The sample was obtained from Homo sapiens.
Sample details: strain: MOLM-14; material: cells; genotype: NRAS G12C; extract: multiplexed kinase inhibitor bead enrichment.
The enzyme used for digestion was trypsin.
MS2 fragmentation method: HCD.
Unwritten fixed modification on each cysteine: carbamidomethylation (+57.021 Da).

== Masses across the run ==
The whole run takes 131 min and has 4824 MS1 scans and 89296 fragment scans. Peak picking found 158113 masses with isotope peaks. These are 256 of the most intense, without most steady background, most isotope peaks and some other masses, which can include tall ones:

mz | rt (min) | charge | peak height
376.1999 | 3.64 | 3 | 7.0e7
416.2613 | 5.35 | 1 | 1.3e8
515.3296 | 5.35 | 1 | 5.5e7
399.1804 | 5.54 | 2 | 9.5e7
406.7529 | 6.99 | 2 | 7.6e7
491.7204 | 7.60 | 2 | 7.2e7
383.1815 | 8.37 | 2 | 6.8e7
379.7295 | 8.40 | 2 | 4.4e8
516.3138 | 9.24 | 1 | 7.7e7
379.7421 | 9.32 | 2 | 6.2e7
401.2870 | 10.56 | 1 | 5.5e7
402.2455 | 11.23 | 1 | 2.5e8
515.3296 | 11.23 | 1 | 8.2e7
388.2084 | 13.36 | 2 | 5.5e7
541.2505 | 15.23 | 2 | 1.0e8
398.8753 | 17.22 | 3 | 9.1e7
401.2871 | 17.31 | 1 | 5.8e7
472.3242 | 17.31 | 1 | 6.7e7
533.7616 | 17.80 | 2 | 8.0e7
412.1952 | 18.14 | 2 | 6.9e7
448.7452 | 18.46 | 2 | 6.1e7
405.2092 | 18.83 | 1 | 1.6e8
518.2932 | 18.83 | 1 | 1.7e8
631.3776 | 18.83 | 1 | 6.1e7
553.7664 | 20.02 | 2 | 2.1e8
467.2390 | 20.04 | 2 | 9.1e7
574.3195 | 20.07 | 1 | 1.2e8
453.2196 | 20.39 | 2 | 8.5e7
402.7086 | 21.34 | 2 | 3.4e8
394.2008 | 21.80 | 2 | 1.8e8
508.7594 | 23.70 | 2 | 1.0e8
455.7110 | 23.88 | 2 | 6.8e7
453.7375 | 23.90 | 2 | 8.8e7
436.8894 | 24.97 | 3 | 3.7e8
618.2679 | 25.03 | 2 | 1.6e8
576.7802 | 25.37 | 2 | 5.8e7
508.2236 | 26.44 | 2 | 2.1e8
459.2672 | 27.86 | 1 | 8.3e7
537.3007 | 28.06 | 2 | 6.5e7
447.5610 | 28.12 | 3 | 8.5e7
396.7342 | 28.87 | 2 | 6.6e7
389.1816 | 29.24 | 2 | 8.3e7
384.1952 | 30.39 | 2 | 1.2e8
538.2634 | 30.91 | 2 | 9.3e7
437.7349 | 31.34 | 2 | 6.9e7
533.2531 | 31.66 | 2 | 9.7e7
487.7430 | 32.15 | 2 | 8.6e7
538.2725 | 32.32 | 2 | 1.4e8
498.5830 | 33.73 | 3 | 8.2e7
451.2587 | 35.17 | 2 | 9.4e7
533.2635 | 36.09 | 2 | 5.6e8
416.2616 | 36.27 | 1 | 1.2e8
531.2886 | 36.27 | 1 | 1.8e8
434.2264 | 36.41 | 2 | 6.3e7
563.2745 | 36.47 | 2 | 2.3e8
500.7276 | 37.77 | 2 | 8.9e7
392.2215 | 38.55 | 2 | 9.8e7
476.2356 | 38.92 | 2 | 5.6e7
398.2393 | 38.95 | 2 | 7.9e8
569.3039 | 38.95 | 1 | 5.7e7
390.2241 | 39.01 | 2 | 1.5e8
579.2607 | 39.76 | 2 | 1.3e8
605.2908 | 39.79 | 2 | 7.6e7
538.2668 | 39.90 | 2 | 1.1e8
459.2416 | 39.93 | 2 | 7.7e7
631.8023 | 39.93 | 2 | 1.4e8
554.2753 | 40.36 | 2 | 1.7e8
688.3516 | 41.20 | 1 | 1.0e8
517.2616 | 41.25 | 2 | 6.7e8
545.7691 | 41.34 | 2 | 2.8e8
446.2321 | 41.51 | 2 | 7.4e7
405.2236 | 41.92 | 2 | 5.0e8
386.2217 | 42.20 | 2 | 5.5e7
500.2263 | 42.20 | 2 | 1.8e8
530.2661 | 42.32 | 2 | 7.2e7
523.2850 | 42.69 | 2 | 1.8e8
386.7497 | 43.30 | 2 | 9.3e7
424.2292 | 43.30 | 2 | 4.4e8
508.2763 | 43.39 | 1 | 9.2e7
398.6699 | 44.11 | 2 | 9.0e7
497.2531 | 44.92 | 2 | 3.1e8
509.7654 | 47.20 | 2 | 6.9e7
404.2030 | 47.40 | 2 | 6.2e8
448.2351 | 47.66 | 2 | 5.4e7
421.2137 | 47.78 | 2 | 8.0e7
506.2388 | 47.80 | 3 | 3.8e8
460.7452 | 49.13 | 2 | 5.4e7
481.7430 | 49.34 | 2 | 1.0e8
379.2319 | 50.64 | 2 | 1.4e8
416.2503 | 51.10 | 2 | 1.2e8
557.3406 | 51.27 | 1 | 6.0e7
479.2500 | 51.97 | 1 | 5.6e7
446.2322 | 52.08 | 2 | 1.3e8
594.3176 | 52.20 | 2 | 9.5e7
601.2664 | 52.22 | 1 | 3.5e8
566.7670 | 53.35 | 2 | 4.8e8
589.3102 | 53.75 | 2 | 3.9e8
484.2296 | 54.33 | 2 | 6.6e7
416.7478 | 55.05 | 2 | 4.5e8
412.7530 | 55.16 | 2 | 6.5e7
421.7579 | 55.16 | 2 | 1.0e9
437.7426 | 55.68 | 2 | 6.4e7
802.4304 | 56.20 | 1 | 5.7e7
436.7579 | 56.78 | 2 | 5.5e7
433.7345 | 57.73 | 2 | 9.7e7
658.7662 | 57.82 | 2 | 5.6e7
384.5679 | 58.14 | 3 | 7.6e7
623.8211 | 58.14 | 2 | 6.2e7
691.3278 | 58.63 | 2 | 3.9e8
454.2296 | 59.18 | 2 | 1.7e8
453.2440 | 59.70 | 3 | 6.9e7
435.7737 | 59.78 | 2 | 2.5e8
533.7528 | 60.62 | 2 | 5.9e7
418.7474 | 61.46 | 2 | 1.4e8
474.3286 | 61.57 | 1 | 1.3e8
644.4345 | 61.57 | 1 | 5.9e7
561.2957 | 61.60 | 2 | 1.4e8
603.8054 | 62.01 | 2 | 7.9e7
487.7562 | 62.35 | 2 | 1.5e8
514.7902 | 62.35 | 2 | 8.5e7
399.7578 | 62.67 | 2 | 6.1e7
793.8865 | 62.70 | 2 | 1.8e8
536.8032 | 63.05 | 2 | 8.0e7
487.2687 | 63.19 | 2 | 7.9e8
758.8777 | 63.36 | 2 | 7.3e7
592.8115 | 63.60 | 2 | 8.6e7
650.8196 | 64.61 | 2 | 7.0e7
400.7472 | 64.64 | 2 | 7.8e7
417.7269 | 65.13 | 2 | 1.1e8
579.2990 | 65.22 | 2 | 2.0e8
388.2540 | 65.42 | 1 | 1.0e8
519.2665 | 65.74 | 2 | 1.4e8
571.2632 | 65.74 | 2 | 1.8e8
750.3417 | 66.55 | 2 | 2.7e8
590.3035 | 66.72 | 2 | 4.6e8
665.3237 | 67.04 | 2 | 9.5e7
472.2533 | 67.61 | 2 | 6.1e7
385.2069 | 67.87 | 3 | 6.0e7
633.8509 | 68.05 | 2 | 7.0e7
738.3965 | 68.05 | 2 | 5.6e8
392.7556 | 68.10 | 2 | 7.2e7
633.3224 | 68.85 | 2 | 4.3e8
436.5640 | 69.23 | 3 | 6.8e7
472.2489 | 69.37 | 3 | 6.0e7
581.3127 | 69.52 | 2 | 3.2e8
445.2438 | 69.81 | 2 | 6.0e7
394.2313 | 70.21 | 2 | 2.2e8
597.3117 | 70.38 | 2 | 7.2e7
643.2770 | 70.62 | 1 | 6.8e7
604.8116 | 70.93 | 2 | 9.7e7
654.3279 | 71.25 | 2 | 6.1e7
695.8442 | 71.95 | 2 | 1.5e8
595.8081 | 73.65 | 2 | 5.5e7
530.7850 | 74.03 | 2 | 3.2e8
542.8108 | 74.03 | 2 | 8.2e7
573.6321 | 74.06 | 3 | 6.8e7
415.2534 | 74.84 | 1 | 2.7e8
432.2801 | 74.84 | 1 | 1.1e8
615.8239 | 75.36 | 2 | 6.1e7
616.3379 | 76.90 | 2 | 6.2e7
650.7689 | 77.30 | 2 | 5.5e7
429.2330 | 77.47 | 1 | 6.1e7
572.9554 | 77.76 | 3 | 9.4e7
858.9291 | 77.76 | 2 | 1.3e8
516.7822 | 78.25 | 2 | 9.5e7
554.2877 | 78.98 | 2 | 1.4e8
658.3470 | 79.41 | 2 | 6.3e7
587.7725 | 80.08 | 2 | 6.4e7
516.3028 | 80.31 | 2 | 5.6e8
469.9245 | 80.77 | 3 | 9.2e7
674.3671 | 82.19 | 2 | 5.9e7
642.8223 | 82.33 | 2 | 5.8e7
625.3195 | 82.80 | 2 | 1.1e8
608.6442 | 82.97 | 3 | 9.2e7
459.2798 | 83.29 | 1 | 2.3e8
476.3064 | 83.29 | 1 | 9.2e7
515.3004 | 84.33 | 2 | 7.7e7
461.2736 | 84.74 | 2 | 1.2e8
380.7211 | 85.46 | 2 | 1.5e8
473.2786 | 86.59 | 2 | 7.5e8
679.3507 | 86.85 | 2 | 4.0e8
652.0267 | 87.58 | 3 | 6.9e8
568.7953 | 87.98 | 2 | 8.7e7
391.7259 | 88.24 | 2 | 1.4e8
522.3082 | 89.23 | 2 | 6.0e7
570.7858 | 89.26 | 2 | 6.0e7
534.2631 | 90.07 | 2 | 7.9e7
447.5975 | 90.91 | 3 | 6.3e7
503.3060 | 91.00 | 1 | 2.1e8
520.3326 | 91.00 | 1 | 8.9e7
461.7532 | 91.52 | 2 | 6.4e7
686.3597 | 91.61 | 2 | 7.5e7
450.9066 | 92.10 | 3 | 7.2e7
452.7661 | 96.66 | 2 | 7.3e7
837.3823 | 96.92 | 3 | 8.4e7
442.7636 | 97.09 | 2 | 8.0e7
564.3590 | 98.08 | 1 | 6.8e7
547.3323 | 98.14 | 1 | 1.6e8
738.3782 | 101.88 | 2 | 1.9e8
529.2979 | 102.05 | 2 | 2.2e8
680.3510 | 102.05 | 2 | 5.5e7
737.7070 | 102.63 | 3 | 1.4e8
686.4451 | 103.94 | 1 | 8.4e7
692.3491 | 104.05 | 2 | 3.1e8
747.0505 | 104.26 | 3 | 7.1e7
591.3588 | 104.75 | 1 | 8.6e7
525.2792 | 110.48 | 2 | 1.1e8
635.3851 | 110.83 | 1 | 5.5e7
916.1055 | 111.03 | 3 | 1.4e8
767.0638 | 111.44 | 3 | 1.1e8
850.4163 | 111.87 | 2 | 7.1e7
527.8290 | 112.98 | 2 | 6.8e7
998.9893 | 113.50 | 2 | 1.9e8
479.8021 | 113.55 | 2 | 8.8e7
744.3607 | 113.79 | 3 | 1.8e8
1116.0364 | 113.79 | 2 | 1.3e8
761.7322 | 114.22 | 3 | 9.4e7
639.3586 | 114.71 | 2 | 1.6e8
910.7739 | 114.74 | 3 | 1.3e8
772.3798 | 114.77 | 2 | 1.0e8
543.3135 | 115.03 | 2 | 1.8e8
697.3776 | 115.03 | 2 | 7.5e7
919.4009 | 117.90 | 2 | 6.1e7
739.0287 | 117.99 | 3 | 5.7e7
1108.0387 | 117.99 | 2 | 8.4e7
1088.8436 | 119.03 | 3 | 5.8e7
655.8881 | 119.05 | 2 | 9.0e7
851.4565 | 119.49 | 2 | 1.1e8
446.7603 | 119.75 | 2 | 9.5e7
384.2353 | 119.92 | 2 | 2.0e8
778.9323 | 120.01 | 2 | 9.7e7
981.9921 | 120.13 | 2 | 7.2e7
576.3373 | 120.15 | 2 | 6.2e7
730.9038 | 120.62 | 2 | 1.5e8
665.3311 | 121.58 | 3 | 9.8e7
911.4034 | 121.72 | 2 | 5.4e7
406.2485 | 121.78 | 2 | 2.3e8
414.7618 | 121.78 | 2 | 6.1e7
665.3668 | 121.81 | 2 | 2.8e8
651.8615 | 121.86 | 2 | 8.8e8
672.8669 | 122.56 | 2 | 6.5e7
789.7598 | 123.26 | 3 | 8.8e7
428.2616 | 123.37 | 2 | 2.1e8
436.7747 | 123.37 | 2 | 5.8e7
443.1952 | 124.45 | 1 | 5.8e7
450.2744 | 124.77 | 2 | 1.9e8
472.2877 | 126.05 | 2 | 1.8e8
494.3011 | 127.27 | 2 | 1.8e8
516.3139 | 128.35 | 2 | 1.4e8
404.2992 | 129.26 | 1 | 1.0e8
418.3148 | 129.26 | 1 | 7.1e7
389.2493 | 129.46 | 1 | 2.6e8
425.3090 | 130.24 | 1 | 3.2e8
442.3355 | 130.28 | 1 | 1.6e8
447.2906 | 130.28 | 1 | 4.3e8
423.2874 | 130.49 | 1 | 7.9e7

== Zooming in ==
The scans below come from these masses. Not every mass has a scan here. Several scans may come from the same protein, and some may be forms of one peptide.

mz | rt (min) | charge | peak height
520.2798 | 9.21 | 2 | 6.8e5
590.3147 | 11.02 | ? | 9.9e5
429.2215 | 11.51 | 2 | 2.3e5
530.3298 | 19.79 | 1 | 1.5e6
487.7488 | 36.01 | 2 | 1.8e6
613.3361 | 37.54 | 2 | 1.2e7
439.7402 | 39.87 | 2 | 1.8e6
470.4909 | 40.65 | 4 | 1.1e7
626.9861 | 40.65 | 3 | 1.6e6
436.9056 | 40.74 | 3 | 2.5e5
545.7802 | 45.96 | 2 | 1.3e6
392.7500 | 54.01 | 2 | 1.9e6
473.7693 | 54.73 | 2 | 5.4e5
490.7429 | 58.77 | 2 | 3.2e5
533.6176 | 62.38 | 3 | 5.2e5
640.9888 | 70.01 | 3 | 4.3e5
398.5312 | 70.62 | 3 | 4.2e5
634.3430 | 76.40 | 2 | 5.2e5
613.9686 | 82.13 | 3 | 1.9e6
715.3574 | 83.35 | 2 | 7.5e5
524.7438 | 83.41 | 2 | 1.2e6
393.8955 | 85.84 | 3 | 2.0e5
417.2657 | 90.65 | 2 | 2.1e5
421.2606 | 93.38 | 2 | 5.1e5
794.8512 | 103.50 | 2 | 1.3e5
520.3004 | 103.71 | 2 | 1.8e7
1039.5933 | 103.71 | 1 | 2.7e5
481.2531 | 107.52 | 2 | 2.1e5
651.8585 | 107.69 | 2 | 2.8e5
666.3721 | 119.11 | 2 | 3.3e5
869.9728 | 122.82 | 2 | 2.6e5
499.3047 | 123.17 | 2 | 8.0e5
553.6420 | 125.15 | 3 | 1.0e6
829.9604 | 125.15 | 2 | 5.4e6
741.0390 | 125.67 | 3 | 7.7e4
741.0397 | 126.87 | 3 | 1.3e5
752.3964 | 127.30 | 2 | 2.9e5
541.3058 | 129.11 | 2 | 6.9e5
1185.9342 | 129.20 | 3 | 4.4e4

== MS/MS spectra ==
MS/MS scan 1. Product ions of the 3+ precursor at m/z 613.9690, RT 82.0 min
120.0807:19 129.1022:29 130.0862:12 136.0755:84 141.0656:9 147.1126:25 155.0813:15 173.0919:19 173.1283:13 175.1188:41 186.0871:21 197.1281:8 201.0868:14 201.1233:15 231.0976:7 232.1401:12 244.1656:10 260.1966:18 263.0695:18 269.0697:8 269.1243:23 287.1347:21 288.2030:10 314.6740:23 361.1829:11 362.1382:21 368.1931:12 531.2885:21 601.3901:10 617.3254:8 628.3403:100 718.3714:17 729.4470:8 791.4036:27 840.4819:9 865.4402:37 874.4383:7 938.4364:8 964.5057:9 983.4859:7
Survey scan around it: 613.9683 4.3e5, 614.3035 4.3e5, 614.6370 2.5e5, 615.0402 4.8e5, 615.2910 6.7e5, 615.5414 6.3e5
Suggested sequence: no reliable match
Seems to contain ions of: M[+15.9949]DVFTEAELR, charge 2, m/z 613.79; its peaks: 175.1188 y1+; 263.0695 b2+; 288.2030 y2+; 362.1382 b3+; 617.3254 y5+; 718.3714 y6+; 865.4402 y7+; 964.5057 y8+

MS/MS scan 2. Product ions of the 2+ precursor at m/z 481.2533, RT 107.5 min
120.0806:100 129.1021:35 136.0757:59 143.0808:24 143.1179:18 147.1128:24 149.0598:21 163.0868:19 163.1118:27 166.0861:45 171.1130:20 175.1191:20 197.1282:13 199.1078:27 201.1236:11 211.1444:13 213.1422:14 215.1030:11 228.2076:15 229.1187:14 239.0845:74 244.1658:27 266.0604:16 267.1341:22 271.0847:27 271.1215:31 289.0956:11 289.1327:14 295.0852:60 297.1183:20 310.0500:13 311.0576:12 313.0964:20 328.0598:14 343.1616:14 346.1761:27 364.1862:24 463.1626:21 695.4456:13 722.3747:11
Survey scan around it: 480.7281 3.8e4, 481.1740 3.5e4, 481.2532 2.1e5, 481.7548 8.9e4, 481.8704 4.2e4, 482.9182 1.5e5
Suggested sequence: AAVENLPTF
How sure: secure, 98%
Annotation: 166.0861 y1+ +F; 267.1341 y2+ +T; 364.1862 y3+ +P; 143.0808 b2+ +AA; 346.1761 y3-H2O+; 343.1616 VEN internal; 120.0806 F immonium

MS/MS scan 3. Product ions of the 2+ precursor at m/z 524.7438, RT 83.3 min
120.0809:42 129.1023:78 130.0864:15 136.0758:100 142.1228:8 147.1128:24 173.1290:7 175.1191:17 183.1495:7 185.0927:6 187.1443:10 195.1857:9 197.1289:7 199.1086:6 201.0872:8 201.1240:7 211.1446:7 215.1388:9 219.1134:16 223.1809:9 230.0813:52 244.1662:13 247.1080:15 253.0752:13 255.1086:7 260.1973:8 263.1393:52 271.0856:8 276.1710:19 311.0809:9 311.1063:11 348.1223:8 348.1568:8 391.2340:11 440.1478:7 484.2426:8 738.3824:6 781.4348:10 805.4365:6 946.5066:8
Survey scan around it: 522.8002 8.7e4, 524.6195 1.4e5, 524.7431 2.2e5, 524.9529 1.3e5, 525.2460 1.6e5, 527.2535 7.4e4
Suggested sequence: YM[+15.9949]EAFKPF
How sure: secure, 98%
Annotation: 263.1393 y2+ +PF; 391.2340 y3+ +K; 738.3824 y6+ +EAF; 311.1063 b2+ +YM[+15.9949]; 440.1478 b3+ +E; 247.1080 b2-CH4SO+; 348.1223 M[+15.9949]EA internal; 348.1568 EAF internal; 120.0809 F immonium; 136.0758 Y immonium

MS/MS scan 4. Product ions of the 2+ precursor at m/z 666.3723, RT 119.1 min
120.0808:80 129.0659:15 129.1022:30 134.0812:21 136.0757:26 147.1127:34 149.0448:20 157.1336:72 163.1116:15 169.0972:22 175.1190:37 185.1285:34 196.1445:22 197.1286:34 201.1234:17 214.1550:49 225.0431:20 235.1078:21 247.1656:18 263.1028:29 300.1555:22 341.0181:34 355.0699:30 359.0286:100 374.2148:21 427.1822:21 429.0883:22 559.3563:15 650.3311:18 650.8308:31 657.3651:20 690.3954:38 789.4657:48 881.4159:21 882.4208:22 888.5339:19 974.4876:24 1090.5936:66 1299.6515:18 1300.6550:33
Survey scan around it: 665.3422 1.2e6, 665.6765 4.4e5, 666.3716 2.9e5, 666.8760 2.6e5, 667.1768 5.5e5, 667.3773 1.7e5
Suggested sequence: QISDVVMASLLR
How sure: secure, 99%
Annotation: 175.1190 y1+ +R; 559.3563 y5+; 690.3954 y6+ +M; 789.4657 y7+ +V; 888.5339 y8+ +V; 1090.5936 y10+ +SD; 427.1822 b4-NH3+; 214.1550 a2+; 657.3651 prec-H2O++

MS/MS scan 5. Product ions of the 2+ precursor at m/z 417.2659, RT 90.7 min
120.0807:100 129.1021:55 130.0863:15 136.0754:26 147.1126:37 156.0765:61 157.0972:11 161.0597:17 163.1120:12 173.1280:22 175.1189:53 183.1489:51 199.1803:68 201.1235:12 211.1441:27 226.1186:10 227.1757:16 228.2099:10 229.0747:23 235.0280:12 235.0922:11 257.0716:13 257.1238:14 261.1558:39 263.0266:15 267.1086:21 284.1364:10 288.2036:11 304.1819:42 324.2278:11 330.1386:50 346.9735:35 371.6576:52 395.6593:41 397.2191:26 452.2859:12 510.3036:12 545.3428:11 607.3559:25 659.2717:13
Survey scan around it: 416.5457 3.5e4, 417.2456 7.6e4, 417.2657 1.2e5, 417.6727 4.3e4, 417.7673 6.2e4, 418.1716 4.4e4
Suggested sequence: LIPILQH
How sure: probable, 95%
Annotation: 156.0765 y1+ +H; 284.1364 y2+ +Q; 397.2191 y3+ +L; 510.3036 y4+ +I; 607.3559 y5+ +P; 304.1819 y5++; 227.1757 b2+ +LI; 324.2278 b3+ +P; 267.1086 y2-NH3+; 199.1803 a2+; 452.2859 PILQ internal

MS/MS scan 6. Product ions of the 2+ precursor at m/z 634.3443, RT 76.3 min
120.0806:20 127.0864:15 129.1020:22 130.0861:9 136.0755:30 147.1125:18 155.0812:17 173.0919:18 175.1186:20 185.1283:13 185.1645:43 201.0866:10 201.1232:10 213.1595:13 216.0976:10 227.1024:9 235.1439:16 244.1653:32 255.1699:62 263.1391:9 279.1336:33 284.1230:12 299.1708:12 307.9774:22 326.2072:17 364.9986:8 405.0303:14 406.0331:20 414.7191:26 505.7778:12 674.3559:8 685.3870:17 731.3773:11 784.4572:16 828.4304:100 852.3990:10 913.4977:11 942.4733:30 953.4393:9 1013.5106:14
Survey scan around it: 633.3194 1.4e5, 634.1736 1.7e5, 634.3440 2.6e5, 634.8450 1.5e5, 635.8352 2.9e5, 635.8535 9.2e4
Suggested sequence: [+42.0106]-VLANPGNSQVAR
How sure: favoured, 80%
Annotation: 175.1186 y1+ +R; 674.3559 y6+; 731.3773 y7+ +G; 828.4304 y8+ +P; 414.7191 y8++; 942.4733 y9+ +N; 1013.5106 y10+ +A; 255.1699 b2+ +[+42.0106]-VL; 326.2072 b3+ +A; 299.1708 LAN internal

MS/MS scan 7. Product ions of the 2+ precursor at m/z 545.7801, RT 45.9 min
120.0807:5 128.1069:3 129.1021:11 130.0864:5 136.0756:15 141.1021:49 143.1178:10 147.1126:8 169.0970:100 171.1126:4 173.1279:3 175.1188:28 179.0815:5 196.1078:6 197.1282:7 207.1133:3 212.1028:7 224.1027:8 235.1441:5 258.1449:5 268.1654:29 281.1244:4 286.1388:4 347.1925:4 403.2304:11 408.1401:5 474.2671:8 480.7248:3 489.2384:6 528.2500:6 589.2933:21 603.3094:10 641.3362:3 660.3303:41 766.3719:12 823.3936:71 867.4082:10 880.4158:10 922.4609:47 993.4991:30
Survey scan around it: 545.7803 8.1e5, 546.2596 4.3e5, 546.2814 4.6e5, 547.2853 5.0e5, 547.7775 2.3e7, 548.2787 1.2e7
Suggested sequence: PAVYAGEVER
How sure: secure, 99%
Annotation: 175.1188 y1+ +R; 403.2304 y3+ +VE; 589.2933 y5+ +GE; 660.3303 y6+ +A; 823.3936 y7+ +Y; 922.4609 y8+ +V; 993.4991 y9+ +A; 169.0970 b2+ +PA; 268.1654 b3+ +V; 141.1021 a2+; 143.1178 AV-CO internal; 171.1126 AV internal; 286.1388 GEV internal; 136.0756 Y immonium

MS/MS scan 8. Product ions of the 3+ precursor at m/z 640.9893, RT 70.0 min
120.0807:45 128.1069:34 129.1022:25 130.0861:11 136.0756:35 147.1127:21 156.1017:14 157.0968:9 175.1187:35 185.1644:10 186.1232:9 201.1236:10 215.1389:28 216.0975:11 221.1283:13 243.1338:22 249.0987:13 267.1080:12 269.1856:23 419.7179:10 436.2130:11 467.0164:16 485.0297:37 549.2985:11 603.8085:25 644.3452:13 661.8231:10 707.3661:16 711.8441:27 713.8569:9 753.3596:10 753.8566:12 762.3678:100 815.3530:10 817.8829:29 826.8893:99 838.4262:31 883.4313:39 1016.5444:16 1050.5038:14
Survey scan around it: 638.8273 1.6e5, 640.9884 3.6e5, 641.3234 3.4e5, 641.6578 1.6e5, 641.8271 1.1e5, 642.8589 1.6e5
Suggested sequence: [+42.0106]-LLETTDRPDGHQNNLR
How sure: probable, 85%
Annotation: 175.1187 y1+ +R; 644.3452 y5+; 838.4262 y7+ +GH; 419.7179 y7++; 1050.5038 y9+ +PD; 603.8085 y10++ +R; 711.8441 y12++ +TD; 762.3678 y13++ +T; 826.8893 y14++ +E; 883.4313 y15++ +L; 156.1017 b1+ +[+42.0106]-L; 269.1856 b2+ +L; 753.3596 y13-H2O++; 753.8566 y13-NH3++; 817.8829 y14-H2O++; 128.1069 a1+; 215.1389 LE-CO internal; 243.1338 LE internal

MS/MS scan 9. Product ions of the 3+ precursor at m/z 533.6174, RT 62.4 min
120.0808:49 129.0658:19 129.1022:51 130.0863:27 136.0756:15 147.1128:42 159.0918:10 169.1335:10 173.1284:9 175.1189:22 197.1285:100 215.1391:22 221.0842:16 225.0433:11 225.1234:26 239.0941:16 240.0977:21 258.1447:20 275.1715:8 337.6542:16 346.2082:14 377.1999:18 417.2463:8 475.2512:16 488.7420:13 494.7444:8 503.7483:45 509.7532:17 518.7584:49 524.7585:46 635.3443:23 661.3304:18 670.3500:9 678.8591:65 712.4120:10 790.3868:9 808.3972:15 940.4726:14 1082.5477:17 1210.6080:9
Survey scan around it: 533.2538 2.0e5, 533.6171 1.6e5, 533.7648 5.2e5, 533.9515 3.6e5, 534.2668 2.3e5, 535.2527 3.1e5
Suggested sequence: [+42.0106]-TVSPDRLELEAAQK
How sure: probable, 90%
Annotation: 147.1128 y1+ +K; 275.1715 y2+ +Q; 346.2082 y3+ +A; 417.2463 y4+ +A; 635.3443 y11++; 678.8591 y12++ +S; 940.4726 b8+; 129.1022 y1-H2O+; 130.0863 y1-NH3+; 258.1447 y2-NH3+; 670.3500 y12-NH3++; 225.1234 b2-H2O+; 215.1391 a2+

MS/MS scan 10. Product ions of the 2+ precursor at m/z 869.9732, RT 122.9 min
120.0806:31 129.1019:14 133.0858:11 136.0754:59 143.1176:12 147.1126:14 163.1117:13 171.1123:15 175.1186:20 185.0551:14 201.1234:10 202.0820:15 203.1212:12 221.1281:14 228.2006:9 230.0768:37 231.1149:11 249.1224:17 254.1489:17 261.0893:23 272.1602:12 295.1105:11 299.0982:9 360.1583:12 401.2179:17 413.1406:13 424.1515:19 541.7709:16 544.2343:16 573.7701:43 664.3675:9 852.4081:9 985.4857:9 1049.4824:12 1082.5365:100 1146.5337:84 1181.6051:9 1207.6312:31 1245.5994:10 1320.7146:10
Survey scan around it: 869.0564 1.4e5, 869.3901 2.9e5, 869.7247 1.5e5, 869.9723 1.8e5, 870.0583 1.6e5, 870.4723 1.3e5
Suggested sequence: AVTFIGNSTAIQELFK
How sure: probable, 90%
Annotation: 147.1126 y1+ +K; 664.3675 y5+; 1207.6312 y11+; 1320.7146 y12+ +I; 171.1123 b2+ +AV; 272.1602 b3+ +T; 129.1019 y1-H2O+; 254.1489 b3-H2O+; 401.2179 b4-H2O+; 143.1176 a2+; 120.0806 F immonium

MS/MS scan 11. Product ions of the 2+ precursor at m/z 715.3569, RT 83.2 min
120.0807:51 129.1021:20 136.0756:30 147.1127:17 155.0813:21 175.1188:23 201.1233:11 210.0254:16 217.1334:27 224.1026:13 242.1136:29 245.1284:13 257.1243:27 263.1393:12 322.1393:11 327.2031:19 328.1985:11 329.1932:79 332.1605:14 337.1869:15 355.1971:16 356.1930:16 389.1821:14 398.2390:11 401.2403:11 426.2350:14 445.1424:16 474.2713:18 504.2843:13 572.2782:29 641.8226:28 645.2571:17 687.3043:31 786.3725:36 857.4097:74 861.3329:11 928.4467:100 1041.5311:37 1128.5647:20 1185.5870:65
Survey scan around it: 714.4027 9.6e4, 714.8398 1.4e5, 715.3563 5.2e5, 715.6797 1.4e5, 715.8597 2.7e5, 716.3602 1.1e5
Suggested sequence: FPGSLAAVDQDGPR
How sure: secure, 99%
Annotation: 175.1188 y1+ +R; 329.1932 y3+ +GP; 572.2782 y5+ +QD; 687.3043 y6+ +D; 786.3725 y7+ +V; 857.4097 y8+ +A; 928.4467 y9+ +A; 1041.5311 y10+ +L; 1128.5647 y11+ +S; 1185.5870 y12+ +G; 641.8226 y13++ +P; 245.1284 b2+ +FP; 389.1821 b4+ +GS; 217.1334 a2+; 155.0813 PG internal; 201.1233 SL internal; 224.1026 PGS-H2O internal; 242.1136 PGS internal; 355.1971 PGSL internal; 426.2350 PGSLA internal; 120.0807 F immonium

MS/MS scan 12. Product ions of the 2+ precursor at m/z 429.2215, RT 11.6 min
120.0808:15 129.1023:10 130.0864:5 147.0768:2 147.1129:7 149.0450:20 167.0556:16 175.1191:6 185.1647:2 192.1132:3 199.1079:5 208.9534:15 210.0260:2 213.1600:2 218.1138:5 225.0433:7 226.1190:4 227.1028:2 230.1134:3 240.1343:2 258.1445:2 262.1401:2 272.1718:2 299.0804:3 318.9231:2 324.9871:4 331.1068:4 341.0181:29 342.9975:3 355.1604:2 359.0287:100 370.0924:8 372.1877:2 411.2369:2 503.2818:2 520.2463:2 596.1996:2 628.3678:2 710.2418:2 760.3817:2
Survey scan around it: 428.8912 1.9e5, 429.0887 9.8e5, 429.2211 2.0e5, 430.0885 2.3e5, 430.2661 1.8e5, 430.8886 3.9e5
Suggested sequence: PEQLQDK
How sure: favoured, 80%
Annotation: 147.1129 y1+ +K; 262.1401 y2+ +D; 503.2818 y4+ +LQ; 760.3817 y6+ +EQ; 227.1028 b2+ +PE; 355.1604 b3+ +Q; 129.1023 y1-H2O+; 130.0864 y1-NH3+; 372.1877 y3-H2O+; 199.1079 a2+

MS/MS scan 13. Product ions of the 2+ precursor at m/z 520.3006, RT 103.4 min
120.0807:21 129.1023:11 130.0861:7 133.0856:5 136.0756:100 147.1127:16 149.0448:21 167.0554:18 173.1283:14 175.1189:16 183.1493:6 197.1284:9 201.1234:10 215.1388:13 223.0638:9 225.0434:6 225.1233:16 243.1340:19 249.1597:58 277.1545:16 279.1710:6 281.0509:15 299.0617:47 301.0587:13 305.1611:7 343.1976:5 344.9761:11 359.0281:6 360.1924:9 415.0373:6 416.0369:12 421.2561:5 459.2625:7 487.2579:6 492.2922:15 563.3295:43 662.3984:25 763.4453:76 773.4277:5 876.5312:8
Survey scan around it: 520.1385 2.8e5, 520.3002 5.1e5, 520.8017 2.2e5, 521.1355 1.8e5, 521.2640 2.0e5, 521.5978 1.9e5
Suggested sequence: YLTVAAVFR
How sure: secure, 99%
Annotation: 175.1189 y1+ +R; 421.2561 y3+ +VF; 492.2922 y4+ +A; 563.3295 y5+ +A; 662.3984 y6+ +V; 763.4453 y7+ +T; 876.5312 y8+ +L; 277.1545 b2+ +YL; 305.1611 y2-NH3+; 360.1924 b3-H2O+; 459.2625 b4-H2O+; 249.1597 a2+; 173.1283 TV-CO internal; 197.1284 LT-H2O internal; 201.1234 TV internal; 215.1388 LT internal; 343.1976 TVAA internal; 120.0807 F immonium; 136.0756 Y immonium

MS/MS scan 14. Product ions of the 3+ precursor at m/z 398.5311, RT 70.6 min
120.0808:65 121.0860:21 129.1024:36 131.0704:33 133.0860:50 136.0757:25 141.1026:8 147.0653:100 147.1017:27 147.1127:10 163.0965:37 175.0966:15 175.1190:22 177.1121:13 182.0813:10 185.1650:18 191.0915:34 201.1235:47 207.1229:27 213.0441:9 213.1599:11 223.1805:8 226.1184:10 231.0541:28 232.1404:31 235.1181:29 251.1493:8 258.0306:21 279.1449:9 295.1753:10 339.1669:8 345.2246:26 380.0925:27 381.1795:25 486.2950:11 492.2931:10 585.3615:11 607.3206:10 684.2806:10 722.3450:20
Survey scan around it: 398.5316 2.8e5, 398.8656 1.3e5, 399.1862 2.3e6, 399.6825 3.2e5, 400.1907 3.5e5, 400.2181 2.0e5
Suggested sequence: DLDKDDFLGR
How sure: secure, 99%
Annotation: 175.1190 y1+ +R; 232.1404 y2+ +G; 345.2246 y3+ +L; 492.2931 y4+ +F; 607.3206 y5+ +D; 722.3450 y6+ +D; 684.2806 b6-H2O+; 201.1235 a2+; 120.0808 F immonium

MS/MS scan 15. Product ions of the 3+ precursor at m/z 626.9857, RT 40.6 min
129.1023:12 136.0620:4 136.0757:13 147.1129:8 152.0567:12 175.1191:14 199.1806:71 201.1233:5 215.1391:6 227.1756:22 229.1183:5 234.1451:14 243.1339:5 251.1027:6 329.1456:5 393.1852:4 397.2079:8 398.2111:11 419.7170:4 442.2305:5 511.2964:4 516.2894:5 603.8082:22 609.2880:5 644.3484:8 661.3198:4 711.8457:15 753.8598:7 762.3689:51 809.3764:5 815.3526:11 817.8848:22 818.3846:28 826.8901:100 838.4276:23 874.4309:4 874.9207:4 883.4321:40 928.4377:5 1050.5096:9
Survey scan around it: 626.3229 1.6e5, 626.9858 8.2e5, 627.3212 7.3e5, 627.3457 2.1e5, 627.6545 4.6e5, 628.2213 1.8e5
Relative to scan 8, this peptide measures about 42.01 Da lighter. Recurring here: that scan's y7+, y7++, y9+, y10++, y12++, y13++, y14++ and y15++. Moved by the same mass: scan 8's b2+ to 227.1756.
Suggested sequence: LLETTDRPDGHQNNLR
How sure: secure, 99%
Annotation: 175.1191 y1+ +R; 516.2894 y4+ +NNL; 644.3484 y5+ +Q; 838.4276 y7+ +GH; 419.7170 y7++; 1050.5096 y9+ +PD; 603.8082 y10++ +R; 661.3198 y11++ +D; 711.8457 y12++ +T; 762.3689 y13++ +T; 826.8901 y14++ +E; 883.4321 y15++ +L; 227.1756 b2+ +LL; 753.8598 y13-NH3++; 817.8848 y14-H2O++; 818.3846 y14-NH3++; 874.4309 y15-H2O++; 874.9207 y15-NH3++; 199.1806 a2+; 215.1391 LE-CO internal; 243.1339 LE internal

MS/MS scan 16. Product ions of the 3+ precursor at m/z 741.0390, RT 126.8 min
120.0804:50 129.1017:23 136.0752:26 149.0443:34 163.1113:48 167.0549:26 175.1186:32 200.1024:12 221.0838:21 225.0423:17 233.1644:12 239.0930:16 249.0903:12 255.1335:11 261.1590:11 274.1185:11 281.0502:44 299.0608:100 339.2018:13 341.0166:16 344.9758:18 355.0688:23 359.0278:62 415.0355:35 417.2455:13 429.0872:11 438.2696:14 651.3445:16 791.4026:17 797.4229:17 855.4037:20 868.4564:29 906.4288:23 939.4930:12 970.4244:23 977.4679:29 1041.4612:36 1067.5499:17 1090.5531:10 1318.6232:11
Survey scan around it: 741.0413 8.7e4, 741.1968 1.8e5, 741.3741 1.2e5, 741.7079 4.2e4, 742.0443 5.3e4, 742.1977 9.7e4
Suggested sequence: LPQLVDMAAQIADGM[+15.9949]AYIER
How sure: secure, 98%
Annotation: 175.1186 y1+ +R; 417.2455 y3+ +IE; 651.3445 y5+ +AY; 855.4037 y7+ +GM[+15.9949]; 970.4244 y8+ +D; 1041.4612 y9+ +A; 339.2018 b3+ +LPQ; 797.4229 b7+; 868.4564 b8+ +A; 939.4930 b9+ +A; 1067.5499 b10+ +Q; 791.4026 y7-CH4SO+; 906.4288 y8-CH4SO+; 977.4679 y9-CH4SO+; 1090.5531 y10-CH4SO+; 438.2696 PQLV internal; 136.0752 Y immonium

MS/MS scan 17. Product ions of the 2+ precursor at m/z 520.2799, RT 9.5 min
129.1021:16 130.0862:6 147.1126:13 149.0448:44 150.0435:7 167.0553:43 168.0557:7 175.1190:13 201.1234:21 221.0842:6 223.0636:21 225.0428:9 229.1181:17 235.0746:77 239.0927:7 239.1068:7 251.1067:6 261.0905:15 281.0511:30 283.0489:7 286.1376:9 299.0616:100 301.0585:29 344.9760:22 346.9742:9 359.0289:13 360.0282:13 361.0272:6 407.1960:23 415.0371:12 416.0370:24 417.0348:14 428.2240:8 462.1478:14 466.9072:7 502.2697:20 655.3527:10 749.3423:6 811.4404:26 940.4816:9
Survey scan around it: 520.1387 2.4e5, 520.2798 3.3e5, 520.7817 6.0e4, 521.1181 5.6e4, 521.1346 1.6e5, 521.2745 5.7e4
Suggested sequence: VEGVVQHGSK
How sure: secure, 99%
Annotation: 147.1126 y1+ +K; 428.2240 y4+ +HGS; 655.3527 y6+ +VQ; 811.4404 y8+ +GV; 940.4816 y9+ +E; 229.1181 b2+ +VE; 286.1376 b3+ +G; 129.1021 y1-H2O+; 130.0862 y1-NH3+; 201.1234 a2+

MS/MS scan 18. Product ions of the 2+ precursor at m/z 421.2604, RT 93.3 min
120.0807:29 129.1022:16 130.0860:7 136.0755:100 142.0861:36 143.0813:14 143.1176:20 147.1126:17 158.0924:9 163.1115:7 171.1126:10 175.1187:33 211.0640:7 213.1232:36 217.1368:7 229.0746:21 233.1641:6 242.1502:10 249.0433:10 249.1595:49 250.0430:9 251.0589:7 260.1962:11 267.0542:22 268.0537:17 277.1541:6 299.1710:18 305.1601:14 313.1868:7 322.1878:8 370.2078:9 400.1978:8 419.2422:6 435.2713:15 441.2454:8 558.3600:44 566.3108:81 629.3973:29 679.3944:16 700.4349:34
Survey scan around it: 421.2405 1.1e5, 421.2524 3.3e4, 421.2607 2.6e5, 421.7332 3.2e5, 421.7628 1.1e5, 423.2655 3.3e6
Suggested sequence: [+42.0106]-VAAGLQIK
How sure: probable, 85%
Annotation: 147.1126 y1+ +K; 260.1962 y2+ +I; 558.3600 y5+ +GLQ; 629.3973 y6+ +A; 700.4349 y7+ +A; 142.0861 b1+ +[+42.0106]-V; 213.1232 b2+ +A; 129.1022 y1-H2O+; 130.0860 y1-NH3+; 242.1502 AGL internal; 299.1710 GLQ internal; 313.1868 AAGL internal; 370.2078 AGLQ internal

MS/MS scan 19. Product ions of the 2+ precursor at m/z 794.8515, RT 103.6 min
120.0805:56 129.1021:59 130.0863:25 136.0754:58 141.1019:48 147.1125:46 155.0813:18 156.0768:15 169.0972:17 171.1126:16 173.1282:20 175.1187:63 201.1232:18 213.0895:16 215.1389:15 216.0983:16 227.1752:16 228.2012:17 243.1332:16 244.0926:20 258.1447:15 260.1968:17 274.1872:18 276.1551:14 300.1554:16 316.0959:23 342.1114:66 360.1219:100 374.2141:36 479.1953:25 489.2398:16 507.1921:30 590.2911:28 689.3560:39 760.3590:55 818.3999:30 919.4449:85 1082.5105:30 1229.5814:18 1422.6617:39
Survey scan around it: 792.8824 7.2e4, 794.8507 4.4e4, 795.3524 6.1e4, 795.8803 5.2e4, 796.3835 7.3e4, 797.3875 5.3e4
Suggested sequence: [-17.0265]-QTM[+15.9949]FYTEVTDAQR
How sure: secure, 99%
Annotation: 175.1187 y1+ +R; 374.2141 y3+ +AQ; 489.2398 y4+ +D; 590.2911 y5+ +T; 689.3560 y6+ +V; 818.3999 y7+ +E; 919.4449 y8+ +T; 1082.5105 y9+ +Y; 1229.5814 y10+ +F; 213.0895 b2+ +[-17.0265]-QT; 360.1219 b3+ +M[+15.9949]; 507.1921 b4+ +F; 342.1114 b3-H2O+; 479.1953 a4+; 173.1282 VT-CO internal; 201.1232 VT internal; 120.0805 F immonium; 136.0754 Y immonium

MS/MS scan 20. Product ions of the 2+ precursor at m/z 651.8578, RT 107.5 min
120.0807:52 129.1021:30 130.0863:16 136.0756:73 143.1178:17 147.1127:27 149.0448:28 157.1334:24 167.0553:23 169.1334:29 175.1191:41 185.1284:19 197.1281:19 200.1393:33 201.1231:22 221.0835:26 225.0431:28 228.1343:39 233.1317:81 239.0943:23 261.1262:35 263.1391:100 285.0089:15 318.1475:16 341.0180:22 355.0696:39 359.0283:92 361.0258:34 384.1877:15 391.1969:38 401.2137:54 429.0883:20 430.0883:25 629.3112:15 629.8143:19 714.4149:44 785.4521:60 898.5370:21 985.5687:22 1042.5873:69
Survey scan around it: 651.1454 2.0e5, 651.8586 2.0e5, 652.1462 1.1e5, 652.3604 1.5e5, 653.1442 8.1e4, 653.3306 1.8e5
Suggested sequence: M[+15.9949]LGSLASIIPER
How sure: secure, 99%
Annotation: 175.1191 y1+ +R; 401.2137 y3+ +PE; 714.4149 y6+ +SII; 785.4521 y7+ +A; 898.5370 y8+ +L; 985.5687 y9+ +S; 1042.5873 y10+ +G; 261.1262 b2+ +M[+15.9949]L; 318.1475 b3+ +G; 384.1877 y3-NH3+; 197.1281 b2-CH4SO+; 233.1317 a2+

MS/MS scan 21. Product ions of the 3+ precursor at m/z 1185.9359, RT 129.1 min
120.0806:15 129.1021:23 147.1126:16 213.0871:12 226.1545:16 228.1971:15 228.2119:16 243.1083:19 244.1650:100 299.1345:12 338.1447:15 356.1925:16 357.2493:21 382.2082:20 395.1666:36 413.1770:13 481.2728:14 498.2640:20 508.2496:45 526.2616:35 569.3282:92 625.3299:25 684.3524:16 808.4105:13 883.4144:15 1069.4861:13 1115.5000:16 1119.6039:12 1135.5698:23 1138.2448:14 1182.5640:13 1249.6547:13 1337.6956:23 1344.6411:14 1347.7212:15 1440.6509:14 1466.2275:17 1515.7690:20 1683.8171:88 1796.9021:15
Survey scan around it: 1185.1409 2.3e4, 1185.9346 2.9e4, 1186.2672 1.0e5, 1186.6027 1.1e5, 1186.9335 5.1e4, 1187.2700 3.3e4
Suggested sequence: SGPGGGLVEEGELIEVVHLPLEGAQAFADDPDIPK
How sure: probable, 90%
Annotation: 147.1126 y1+ +K; 244.1650 y2+ +P; 357.2493 y3+ +I; 569.3282 y5+ +PD; 684.3524 y6+ +D; 1344.6411 y13+; 1683.8171 y16+ +PLE; 1796.9021 y17+ +L; 1466.2275 y27++; 1515.7690 y28++ +V; 299.1345 b4+; 413.1770 b6+ +GG; 526.2616 b7+ +L; 625.3299 b8+ +V; 883.4144 b10+ +EE; 1069.4861 b12+ +GE; 1182.5640 b13+ +L; 129.1021 y1-H2O+; 226.1545 y2-H2O+; 338.1447 b5-H2O+; 395.1666 b6-H2O+; 508.2496 b7-H2O+; 498.2640 a7+; 213.0871 DP internal; 382.2082 PGGGL internal; 481.2728 PGGGLV internal; 120.0806 F immonium

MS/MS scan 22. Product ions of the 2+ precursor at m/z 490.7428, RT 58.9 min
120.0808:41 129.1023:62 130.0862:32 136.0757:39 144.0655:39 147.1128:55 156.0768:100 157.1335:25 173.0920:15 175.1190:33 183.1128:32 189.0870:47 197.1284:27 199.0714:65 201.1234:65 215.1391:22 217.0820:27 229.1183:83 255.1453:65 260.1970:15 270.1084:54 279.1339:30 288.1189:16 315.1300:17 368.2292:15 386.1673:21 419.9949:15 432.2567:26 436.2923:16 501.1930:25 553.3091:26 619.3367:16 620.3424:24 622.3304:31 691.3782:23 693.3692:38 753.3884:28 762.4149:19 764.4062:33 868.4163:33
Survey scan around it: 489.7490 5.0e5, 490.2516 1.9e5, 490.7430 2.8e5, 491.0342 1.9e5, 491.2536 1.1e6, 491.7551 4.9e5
Suggested sequence: DTAAW[+3.9949]TVGR
How sure: probable, 90%
Annotation: 175.1190 y1+ +R; 432.2567 y4+ +TVG; 622.3304 y5+ +W[+3.9949]; 693.3692 y6+ +A; 764.4062 y7+ +A; 217.0820 b2+ +DT; 288.1189 b3+ +A; 199.0714 b2-H2O+; 270.1084 b3-H2O+; 189.0870 a2+

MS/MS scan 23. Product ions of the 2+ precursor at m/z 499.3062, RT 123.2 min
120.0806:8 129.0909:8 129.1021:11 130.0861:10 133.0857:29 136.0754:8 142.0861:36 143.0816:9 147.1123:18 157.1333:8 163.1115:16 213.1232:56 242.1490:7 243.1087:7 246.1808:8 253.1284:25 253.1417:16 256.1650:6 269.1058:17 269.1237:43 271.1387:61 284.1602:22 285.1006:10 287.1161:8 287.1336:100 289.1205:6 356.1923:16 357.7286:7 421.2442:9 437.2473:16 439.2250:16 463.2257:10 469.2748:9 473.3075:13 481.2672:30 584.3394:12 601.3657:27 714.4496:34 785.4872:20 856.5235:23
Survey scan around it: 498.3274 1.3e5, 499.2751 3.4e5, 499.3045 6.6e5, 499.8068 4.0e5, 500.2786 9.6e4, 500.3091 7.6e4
Suggested sequence: [+42.0106]-VAALQNLVK
How sure: probable, 85%
Annotation: 147.1123 y1+ +K; 246.1808 y2+ +V; 473.3075 y4+ +NL; 601.3657 y5+ +Q; 714.4496 y6+ +L; 357.7286 y6++; 785.4872 y7+ +A; 856.5235 y8+ +A; 142.0861 b1+ +[+42.0106]-V; 213.1232 b2+ +A; 284.1602 b3+ +A; 129.1021 y1-H2O+; 130.0861 y1-NH3+; 584.3394 y5-NH3+; 256.1650 a3+; 356.1923 LQN internal; 469.2748 LQNL internal

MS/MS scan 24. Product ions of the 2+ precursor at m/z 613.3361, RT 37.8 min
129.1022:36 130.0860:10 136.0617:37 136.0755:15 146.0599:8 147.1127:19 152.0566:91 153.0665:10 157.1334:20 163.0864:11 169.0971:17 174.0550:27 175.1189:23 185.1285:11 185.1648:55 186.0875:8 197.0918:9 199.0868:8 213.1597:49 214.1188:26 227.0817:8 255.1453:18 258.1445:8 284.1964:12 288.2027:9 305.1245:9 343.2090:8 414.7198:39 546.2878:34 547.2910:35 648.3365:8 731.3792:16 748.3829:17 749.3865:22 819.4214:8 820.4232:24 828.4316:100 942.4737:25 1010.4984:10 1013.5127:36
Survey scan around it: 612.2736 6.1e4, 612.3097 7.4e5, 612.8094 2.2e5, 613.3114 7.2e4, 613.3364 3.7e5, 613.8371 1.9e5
Suggested sequence: VLANPGNSQVAR
How sure: probable, 90%
Annotation: 175.1189 y1+ +R; 731.3792 y7+; 828.4316 y8+ +P; 414.7198 y8++; 942.4737 y9+ +N; 1013.5127 y10+ +A; 213.1597 b2+ +VL; 284.1964 b3+ +A; 185.1648 a2+

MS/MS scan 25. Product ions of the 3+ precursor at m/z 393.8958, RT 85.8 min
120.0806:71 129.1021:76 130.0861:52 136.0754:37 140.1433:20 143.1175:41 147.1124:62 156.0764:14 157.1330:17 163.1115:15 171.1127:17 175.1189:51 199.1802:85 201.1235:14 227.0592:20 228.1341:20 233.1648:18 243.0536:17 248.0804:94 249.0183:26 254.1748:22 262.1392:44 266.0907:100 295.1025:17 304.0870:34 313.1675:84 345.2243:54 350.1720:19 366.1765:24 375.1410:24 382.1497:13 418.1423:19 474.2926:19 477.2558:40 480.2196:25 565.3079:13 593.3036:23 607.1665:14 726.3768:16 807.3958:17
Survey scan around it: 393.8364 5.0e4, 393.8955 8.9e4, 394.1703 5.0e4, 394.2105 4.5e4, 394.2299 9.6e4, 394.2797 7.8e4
Suggested sequence: LLGGLDHIVDK
How sure: secure, 99%
Annotation: 147.1124 y1+ +K; 262.1392 y2+ +D; 474.2926 y4+ +IV; 726.3768 y6+ +DH; 477.2558 y9++ +GGL; 129.1021 y1-H2O+; 130.0861 y1-NH3+; 199.1802 a2+; 228.1341 LGG internal; 366.1765 LDH internal

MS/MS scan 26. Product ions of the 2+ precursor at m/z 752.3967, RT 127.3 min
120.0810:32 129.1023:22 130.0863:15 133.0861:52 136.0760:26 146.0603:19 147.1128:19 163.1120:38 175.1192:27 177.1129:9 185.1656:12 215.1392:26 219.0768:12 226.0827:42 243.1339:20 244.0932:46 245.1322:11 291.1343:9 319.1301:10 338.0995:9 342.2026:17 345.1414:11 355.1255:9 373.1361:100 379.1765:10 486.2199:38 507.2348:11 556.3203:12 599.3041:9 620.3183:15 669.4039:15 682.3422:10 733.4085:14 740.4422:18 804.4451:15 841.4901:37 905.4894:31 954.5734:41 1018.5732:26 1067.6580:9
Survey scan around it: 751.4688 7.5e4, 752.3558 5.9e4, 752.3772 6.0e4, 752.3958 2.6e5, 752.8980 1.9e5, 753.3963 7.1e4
Suggested sequence: [+42.0106]-SNEILTAIIQGM[+15.9949]R
How sure: probable, 90%
Annotation: 175.1192 y1+ +R; 379.1765 y3+ +GM[+15.9949]; 507.2348 y4+ +Q; 620.3183 y5+ +I; 733.4085 y6+ +I; 804.4451 y7+ +A; 905.4894 y8+ +T; 1018.5732 y9+ +L; 244.0932 b2+ +[+42.0106]-SN; 373.1361 b3+ +E; 486.2199 b4+ +I; 599.3041 b5+ +L; 556.3203 y5-CH4SO+; 669.4039 y6-CH4SO+; 740.4422 y7-CH4SO+; 841.4901 y8-CH4SO+; 954.5734 y9-CH4SO+; 1067.6580 y10-CH4SO+; 226.0827 b2-H2O+; 355.1255 b3-H2O+; 682.3422 b6-H2O+; 345.1414 a3+; 215.1392 LT internal; 243.1339 EI internal

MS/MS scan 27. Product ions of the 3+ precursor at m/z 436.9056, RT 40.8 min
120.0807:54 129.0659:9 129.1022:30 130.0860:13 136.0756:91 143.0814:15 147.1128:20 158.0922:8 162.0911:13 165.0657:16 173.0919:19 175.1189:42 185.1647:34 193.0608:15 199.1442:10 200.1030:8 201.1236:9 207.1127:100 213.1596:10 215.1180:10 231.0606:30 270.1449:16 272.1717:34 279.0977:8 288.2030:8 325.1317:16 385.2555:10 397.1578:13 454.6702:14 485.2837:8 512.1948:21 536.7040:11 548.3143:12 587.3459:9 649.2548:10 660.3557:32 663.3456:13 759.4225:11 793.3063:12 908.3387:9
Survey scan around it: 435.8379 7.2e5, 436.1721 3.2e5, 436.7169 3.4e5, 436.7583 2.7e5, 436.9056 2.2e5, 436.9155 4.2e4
Suggested sequence: AAAGAAATHLEVAR
How sure: uncertain, 60%
Annotation: 175.1189 y1+ +R; 587.3459 y5+; 143.0814 b2+ +AA; 158.0922 y1-NH3+

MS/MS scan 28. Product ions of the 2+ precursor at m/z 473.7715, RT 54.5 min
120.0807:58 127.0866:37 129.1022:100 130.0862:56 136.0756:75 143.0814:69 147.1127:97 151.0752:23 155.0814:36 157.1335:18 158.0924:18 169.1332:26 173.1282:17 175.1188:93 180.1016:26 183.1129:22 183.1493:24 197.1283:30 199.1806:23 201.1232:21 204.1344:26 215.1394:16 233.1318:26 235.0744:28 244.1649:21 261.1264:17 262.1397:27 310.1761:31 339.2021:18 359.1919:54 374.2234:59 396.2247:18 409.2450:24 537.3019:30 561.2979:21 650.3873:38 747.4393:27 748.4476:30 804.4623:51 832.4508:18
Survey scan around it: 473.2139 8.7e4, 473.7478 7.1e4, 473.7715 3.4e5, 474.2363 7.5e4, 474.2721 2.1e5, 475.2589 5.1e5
Suggested sequence: AAGPLQVYK
How sure: secure, 99%
Annotation: 147.1127 y1+ +K; 310.1761 y2+ +Y; 409.2450 y3+ +V; 537.3019 y4+ +Q; 650.3873 y5+ +L; 747.4393 y6+ +P; 374.2234 y6++; 804.4623 y7+ +G; 143.0814 b2+ +AA; 129.1022 y1-H2O+; 130.0862 y1-NH3+; 339.2021 PLQ internal; 396.2247 GPLQ internal; 136.0756 Y immonium

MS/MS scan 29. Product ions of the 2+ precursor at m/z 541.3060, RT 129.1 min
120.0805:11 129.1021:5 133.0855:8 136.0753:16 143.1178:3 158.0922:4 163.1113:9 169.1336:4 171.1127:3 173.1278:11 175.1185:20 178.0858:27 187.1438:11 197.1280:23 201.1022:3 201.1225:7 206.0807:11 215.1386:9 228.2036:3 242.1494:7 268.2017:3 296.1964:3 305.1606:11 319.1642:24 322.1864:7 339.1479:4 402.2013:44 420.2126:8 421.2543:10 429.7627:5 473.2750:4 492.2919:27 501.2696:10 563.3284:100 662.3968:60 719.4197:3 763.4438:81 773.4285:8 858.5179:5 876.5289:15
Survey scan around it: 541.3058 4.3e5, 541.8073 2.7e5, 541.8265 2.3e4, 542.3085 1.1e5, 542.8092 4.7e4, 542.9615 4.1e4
Relative to scan 13, the neutral mass is about 42.01 Da heavier. Shared peaks include that scan's y1+, y3+, y4+, y5+, y6+, y7+ and y8+. Moved by the same mass: scan 13's b2+ to 319.1642.
Suggested sequence: [+42.0106]-YLTVAAVFR
How sure: probable, 90%
Annotation: 175.1185 y1+ +R; 322.1864 y2+ +F; 421.2543 y3+ +V; 492.2919 y4+ +A; 563.3284 y5+ +A; 662.3968 y6+ +V; 763.4438 y7+ +T; 876.5289 y8+ +L; 206.0807 b1+ +[+42.0106]-Y; 319.1642 b2+ +L; 420.2126 b3+ +T; 158.0922 y1-NH3+; 305.1606 y2-NH3+; 858.5179 y8-H2O+; 429.7627 y8-H2O++; 402.2013 b3-H2O+; 501.2696 b4-H2O+; 178.0858 a1+; 143.1178 VA-CO internal; 171.1127 VA internal; 173.1278 TV-CO internal; 187.1438 LT-CO internal; 197.1280 LT-H2O internal; 201.1225 TV internal; 215.1386 LT internal; 242.1494 VAA internal; 120.0805 F immonium; 136.0753 Y immonium

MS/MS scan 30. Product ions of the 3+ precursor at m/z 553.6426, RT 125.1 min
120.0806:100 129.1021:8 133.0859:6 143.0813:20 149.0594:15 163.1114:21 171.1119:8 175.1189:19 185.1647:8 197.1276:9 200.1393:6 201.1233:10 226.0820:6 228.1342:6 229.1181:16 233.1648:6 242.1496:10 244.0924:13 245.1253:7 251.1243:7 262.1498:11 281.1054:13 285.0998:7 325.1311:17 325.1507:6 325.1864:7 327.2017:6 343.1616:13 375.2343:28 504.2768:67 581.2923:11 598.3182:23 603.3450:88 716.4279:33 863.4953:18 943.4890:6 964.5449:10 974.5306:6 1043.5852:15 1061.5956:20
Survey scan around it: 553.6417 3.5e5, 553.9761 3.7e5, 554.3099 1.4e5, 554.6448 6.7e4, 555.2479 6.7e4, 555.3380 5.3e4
Against scan 2, this peptide measures about 697.41 Da heavier. Shared peaks include scan 2's b2+. Moved by the same mass: scan 2's y1+ to 863.4953 (y7+ here), y2+ to 964.5449 (y8+ here), y3+ to 1061.5956 (y9+ here).
Suggested sequence: AAVENLPTFLVELSR
How sure: secure, 99%
Annotation: 175.1189 y1+ +R; 262.1498 y2+ +S; 375.2343 y3+ +L; 504.2768 y4+ +E; 603.3450 y5+ +V; 716.4279 y6+ +L; 863.4953 y7+ +F; 964.5449 y8+ +T; 1061.5956 y9+ +P; 143.0813 b2+ +AA; 242.1496 b3+ +V; 598.3182 b6+ +ENL; 943.4890 b9+ +PTF; 245.1253 y2-NH3+; 1043.5852 y9-H2O+; 581.2923 b6-NH3+; 171.1119 AV internal; 200.1393 NL-CO internal; 201.1233 LS internal; 226.0820 EN-H2O internal; 228.1342 NL internal; 229.1181 VE internal; 244.0924 EN internal; 325.1507 VEN-H2O internal; 325.1864 NLP internal; 343.1616 VEN internal; 120.0806 F immonium

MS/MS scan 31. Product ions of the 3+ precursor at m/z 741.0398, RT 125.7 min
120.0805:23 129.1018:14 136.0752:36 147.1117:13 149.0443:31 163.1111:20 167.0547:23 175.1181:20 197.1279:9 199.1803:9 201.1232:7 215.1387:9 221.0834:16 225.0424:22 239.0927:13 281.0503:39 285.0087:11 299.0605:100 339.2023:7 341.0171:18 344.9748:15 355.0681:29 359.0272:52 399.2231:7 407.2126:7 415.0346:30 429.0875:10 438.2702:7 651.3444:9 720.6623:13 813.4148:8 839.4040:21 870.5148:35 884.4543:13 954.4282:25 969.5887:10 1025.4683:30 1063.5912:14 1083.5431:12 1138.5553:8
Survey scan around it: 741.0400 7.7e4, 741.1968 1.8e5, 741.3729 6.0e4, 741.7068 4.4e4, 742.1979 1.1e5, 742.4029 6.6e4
The same precursor as scan 16. A modification may sit on another residue here, which would move the fragments between the two sites. The peaks in common include that scan's b3+, y1+ and y5+.
Suggested sequence: LPQLVDM[+15.9949]AAQIADGMAYIER
How sure: probable, 90%
Annotation: 175.1181 y1+ +R; 651.3444 y5+; 839.4040 y7+ +GM; 954.4282 y8+ +D; 1025.4683 y9+ +A; 1138.5553 y10+ +I; 339.2023 b3+ +LPQ; 813.4148 b7+; 884.4543 b8+ +A; 1083.5431 b10+ +AQ; 438.2702 PQLV internal; 136.0752 Y immonium

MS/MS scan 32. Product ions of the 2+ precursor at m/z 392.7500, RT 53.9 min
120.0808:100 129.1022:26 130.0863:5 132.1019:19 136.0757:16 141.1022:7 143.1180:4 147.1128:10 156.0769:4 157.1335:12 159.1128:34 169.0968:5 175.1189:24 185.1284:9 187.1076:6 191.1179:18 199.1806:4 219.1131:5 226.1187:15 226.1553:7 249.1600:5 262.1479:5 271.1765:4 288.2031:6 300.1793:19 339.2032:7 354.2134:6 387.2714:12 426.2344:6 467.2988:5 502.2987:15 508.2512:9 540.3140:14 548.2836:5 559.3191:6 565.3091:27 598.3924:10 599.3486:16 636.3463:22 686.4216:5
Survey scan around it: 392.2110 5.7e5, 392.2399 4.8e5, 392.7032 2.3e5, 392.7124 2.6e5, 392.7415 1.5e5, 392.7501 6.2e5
Suggested sequence: not identified

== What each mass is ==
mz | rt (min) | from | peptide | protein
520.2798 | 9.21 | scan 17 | VEGVVQHGSK | INTS7
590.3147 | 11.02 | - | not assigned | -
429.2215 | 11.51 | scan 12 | PEQLQDK (uncertain) | KPNB1, if the peptide is right
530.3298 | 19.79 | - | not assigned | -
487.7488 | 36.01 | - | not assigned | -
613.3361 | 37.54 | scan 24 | VLANPGNSQVAR | KPNB1
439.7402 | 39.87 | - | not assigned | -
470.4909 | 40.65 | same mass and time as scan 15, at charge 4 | LLETTDRPDGHQNNLR | KPNB1
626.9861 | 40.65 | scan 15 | LLETTDRPDGHQNNLR | KPNB1
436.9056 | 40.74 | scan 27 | AAAGAAATHLEVAR (uncertain) | PIGS, if the peptide is right
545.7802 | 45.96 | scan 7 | PAVYAGEVER | NUDT14
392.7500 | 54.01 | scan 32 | not assigned | -
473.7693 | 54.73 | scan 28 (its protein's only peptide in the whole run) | AAGPLQVYK | PEX7 (rests on one peptide)
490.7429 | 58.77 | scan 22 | DTAAW[+3.9949]TVGR | KPNB1
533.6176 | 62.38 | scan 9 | [+42.0106]-TVSPDRLELEAAQK | KPNB1
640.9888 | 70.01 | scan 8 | [+42.0106]-LLETTDRPDGHQNNLR | KPNB1
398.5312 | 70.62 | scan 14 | DLDKDDFLGR | ESYT1
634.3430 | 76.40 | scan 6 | [+42.0106]-VLANPGNSQVAR (uncertain) | KPNB1, if the peptide is right
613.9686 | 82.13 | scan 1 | not assigned | -
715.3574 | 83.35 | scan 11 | FPGSLAAVDQDGPR | NUDT14
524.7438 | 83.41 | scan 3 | YM[+15.9949]EAFKPF | KPNB1
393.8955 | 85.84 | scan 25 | LLGGLDHIVDK | WAPL
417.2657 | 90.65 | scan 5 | LIPILQH | INTS7 (or a close relative)
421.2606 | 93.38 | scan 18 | [+42.0106]-VAAGLQIK | KPNB1
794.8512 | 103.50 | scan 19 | [-17.0265]-QTM[+15.9949]FYTEVTDAQR | NUDT14
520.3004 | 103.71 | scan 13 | YLTVAAVFR | TUBB (or a close relative)
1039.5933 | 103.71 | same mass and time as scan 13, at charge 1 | YLTVAAVFR | TUBB (or a close relative)
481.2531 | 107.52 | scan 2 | AAVENLPTF | KPNB1
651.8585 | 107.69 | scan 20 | M[+15.9949]LGSLASIIPER | INTS7
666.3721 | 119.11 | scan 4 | QISDVVMASLLR | KPNB1
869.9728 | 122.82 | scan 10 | AVTFIGNSTAIQELFK | TUBB
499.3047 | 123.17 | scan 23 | [+42.0106]-VAALQNLVK | KPNB1
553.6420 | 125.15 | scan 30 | AAVENLPTFLVELSR | KPNB1
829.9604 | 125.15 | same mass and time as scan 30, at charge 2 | AAVENLPTFLVELSR | KPNB1
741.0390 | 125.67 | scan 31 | LPQLVDM[+15.9949]AAQIADGMAYIER | YES1
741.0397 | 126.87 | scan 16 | LPQLVDMAAQIADGM[+15.9949]AYIER | YES1
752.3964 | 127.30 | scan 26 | [+42.0106]-SNEILTAIIQGM[+15.9949]R | KPNB1
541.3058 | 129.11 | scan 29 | [+42.0106]-YLTVAAVFR | TUBB (or a close relative)
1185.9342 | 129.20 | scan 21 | SGPGGGLVEEGELIEVVHLPLEGAQAFADDPDIPK | NUDT14

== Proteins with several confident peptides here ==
- Scans 2, 3, 4, 8, 9, 15, 18, 22, 23, 24, 26 and 30: 11 peptides of Importin subunit beta-1 (KPNB1, Q14974). These scans cover residues 10-23, 28-62, 170-182, 235-243, 426-434, 510-525, 602-613 and 646-653 of its 876 residues. Scans 6 and 12 may belong here too.
- Scans 5, 17 and 20: 3 peptides of Integrator complex subunit 7 (INTS7, Q9NVH2). These scans cover residues 125-136, 197-203 and 831-840 of its 962 residues. 1 of the peptides could also come from a close relative.
- Scans 7, 11, 19 and 21: 4 peptides of Uridine diphosphate glucose pyrophosphatase NUDT14 (NUDT14, O95848). These scans cover residues 63-72, 74-87 and 153-200 of its 222 residues.
- Scans 10, 13 and 29: 2 peptides of Tubulin beta chain (TUBB, P07437). These scans cover residues 310-318 and 364-379 of its 444 residues. 1 of the peptides could also come from a close relative.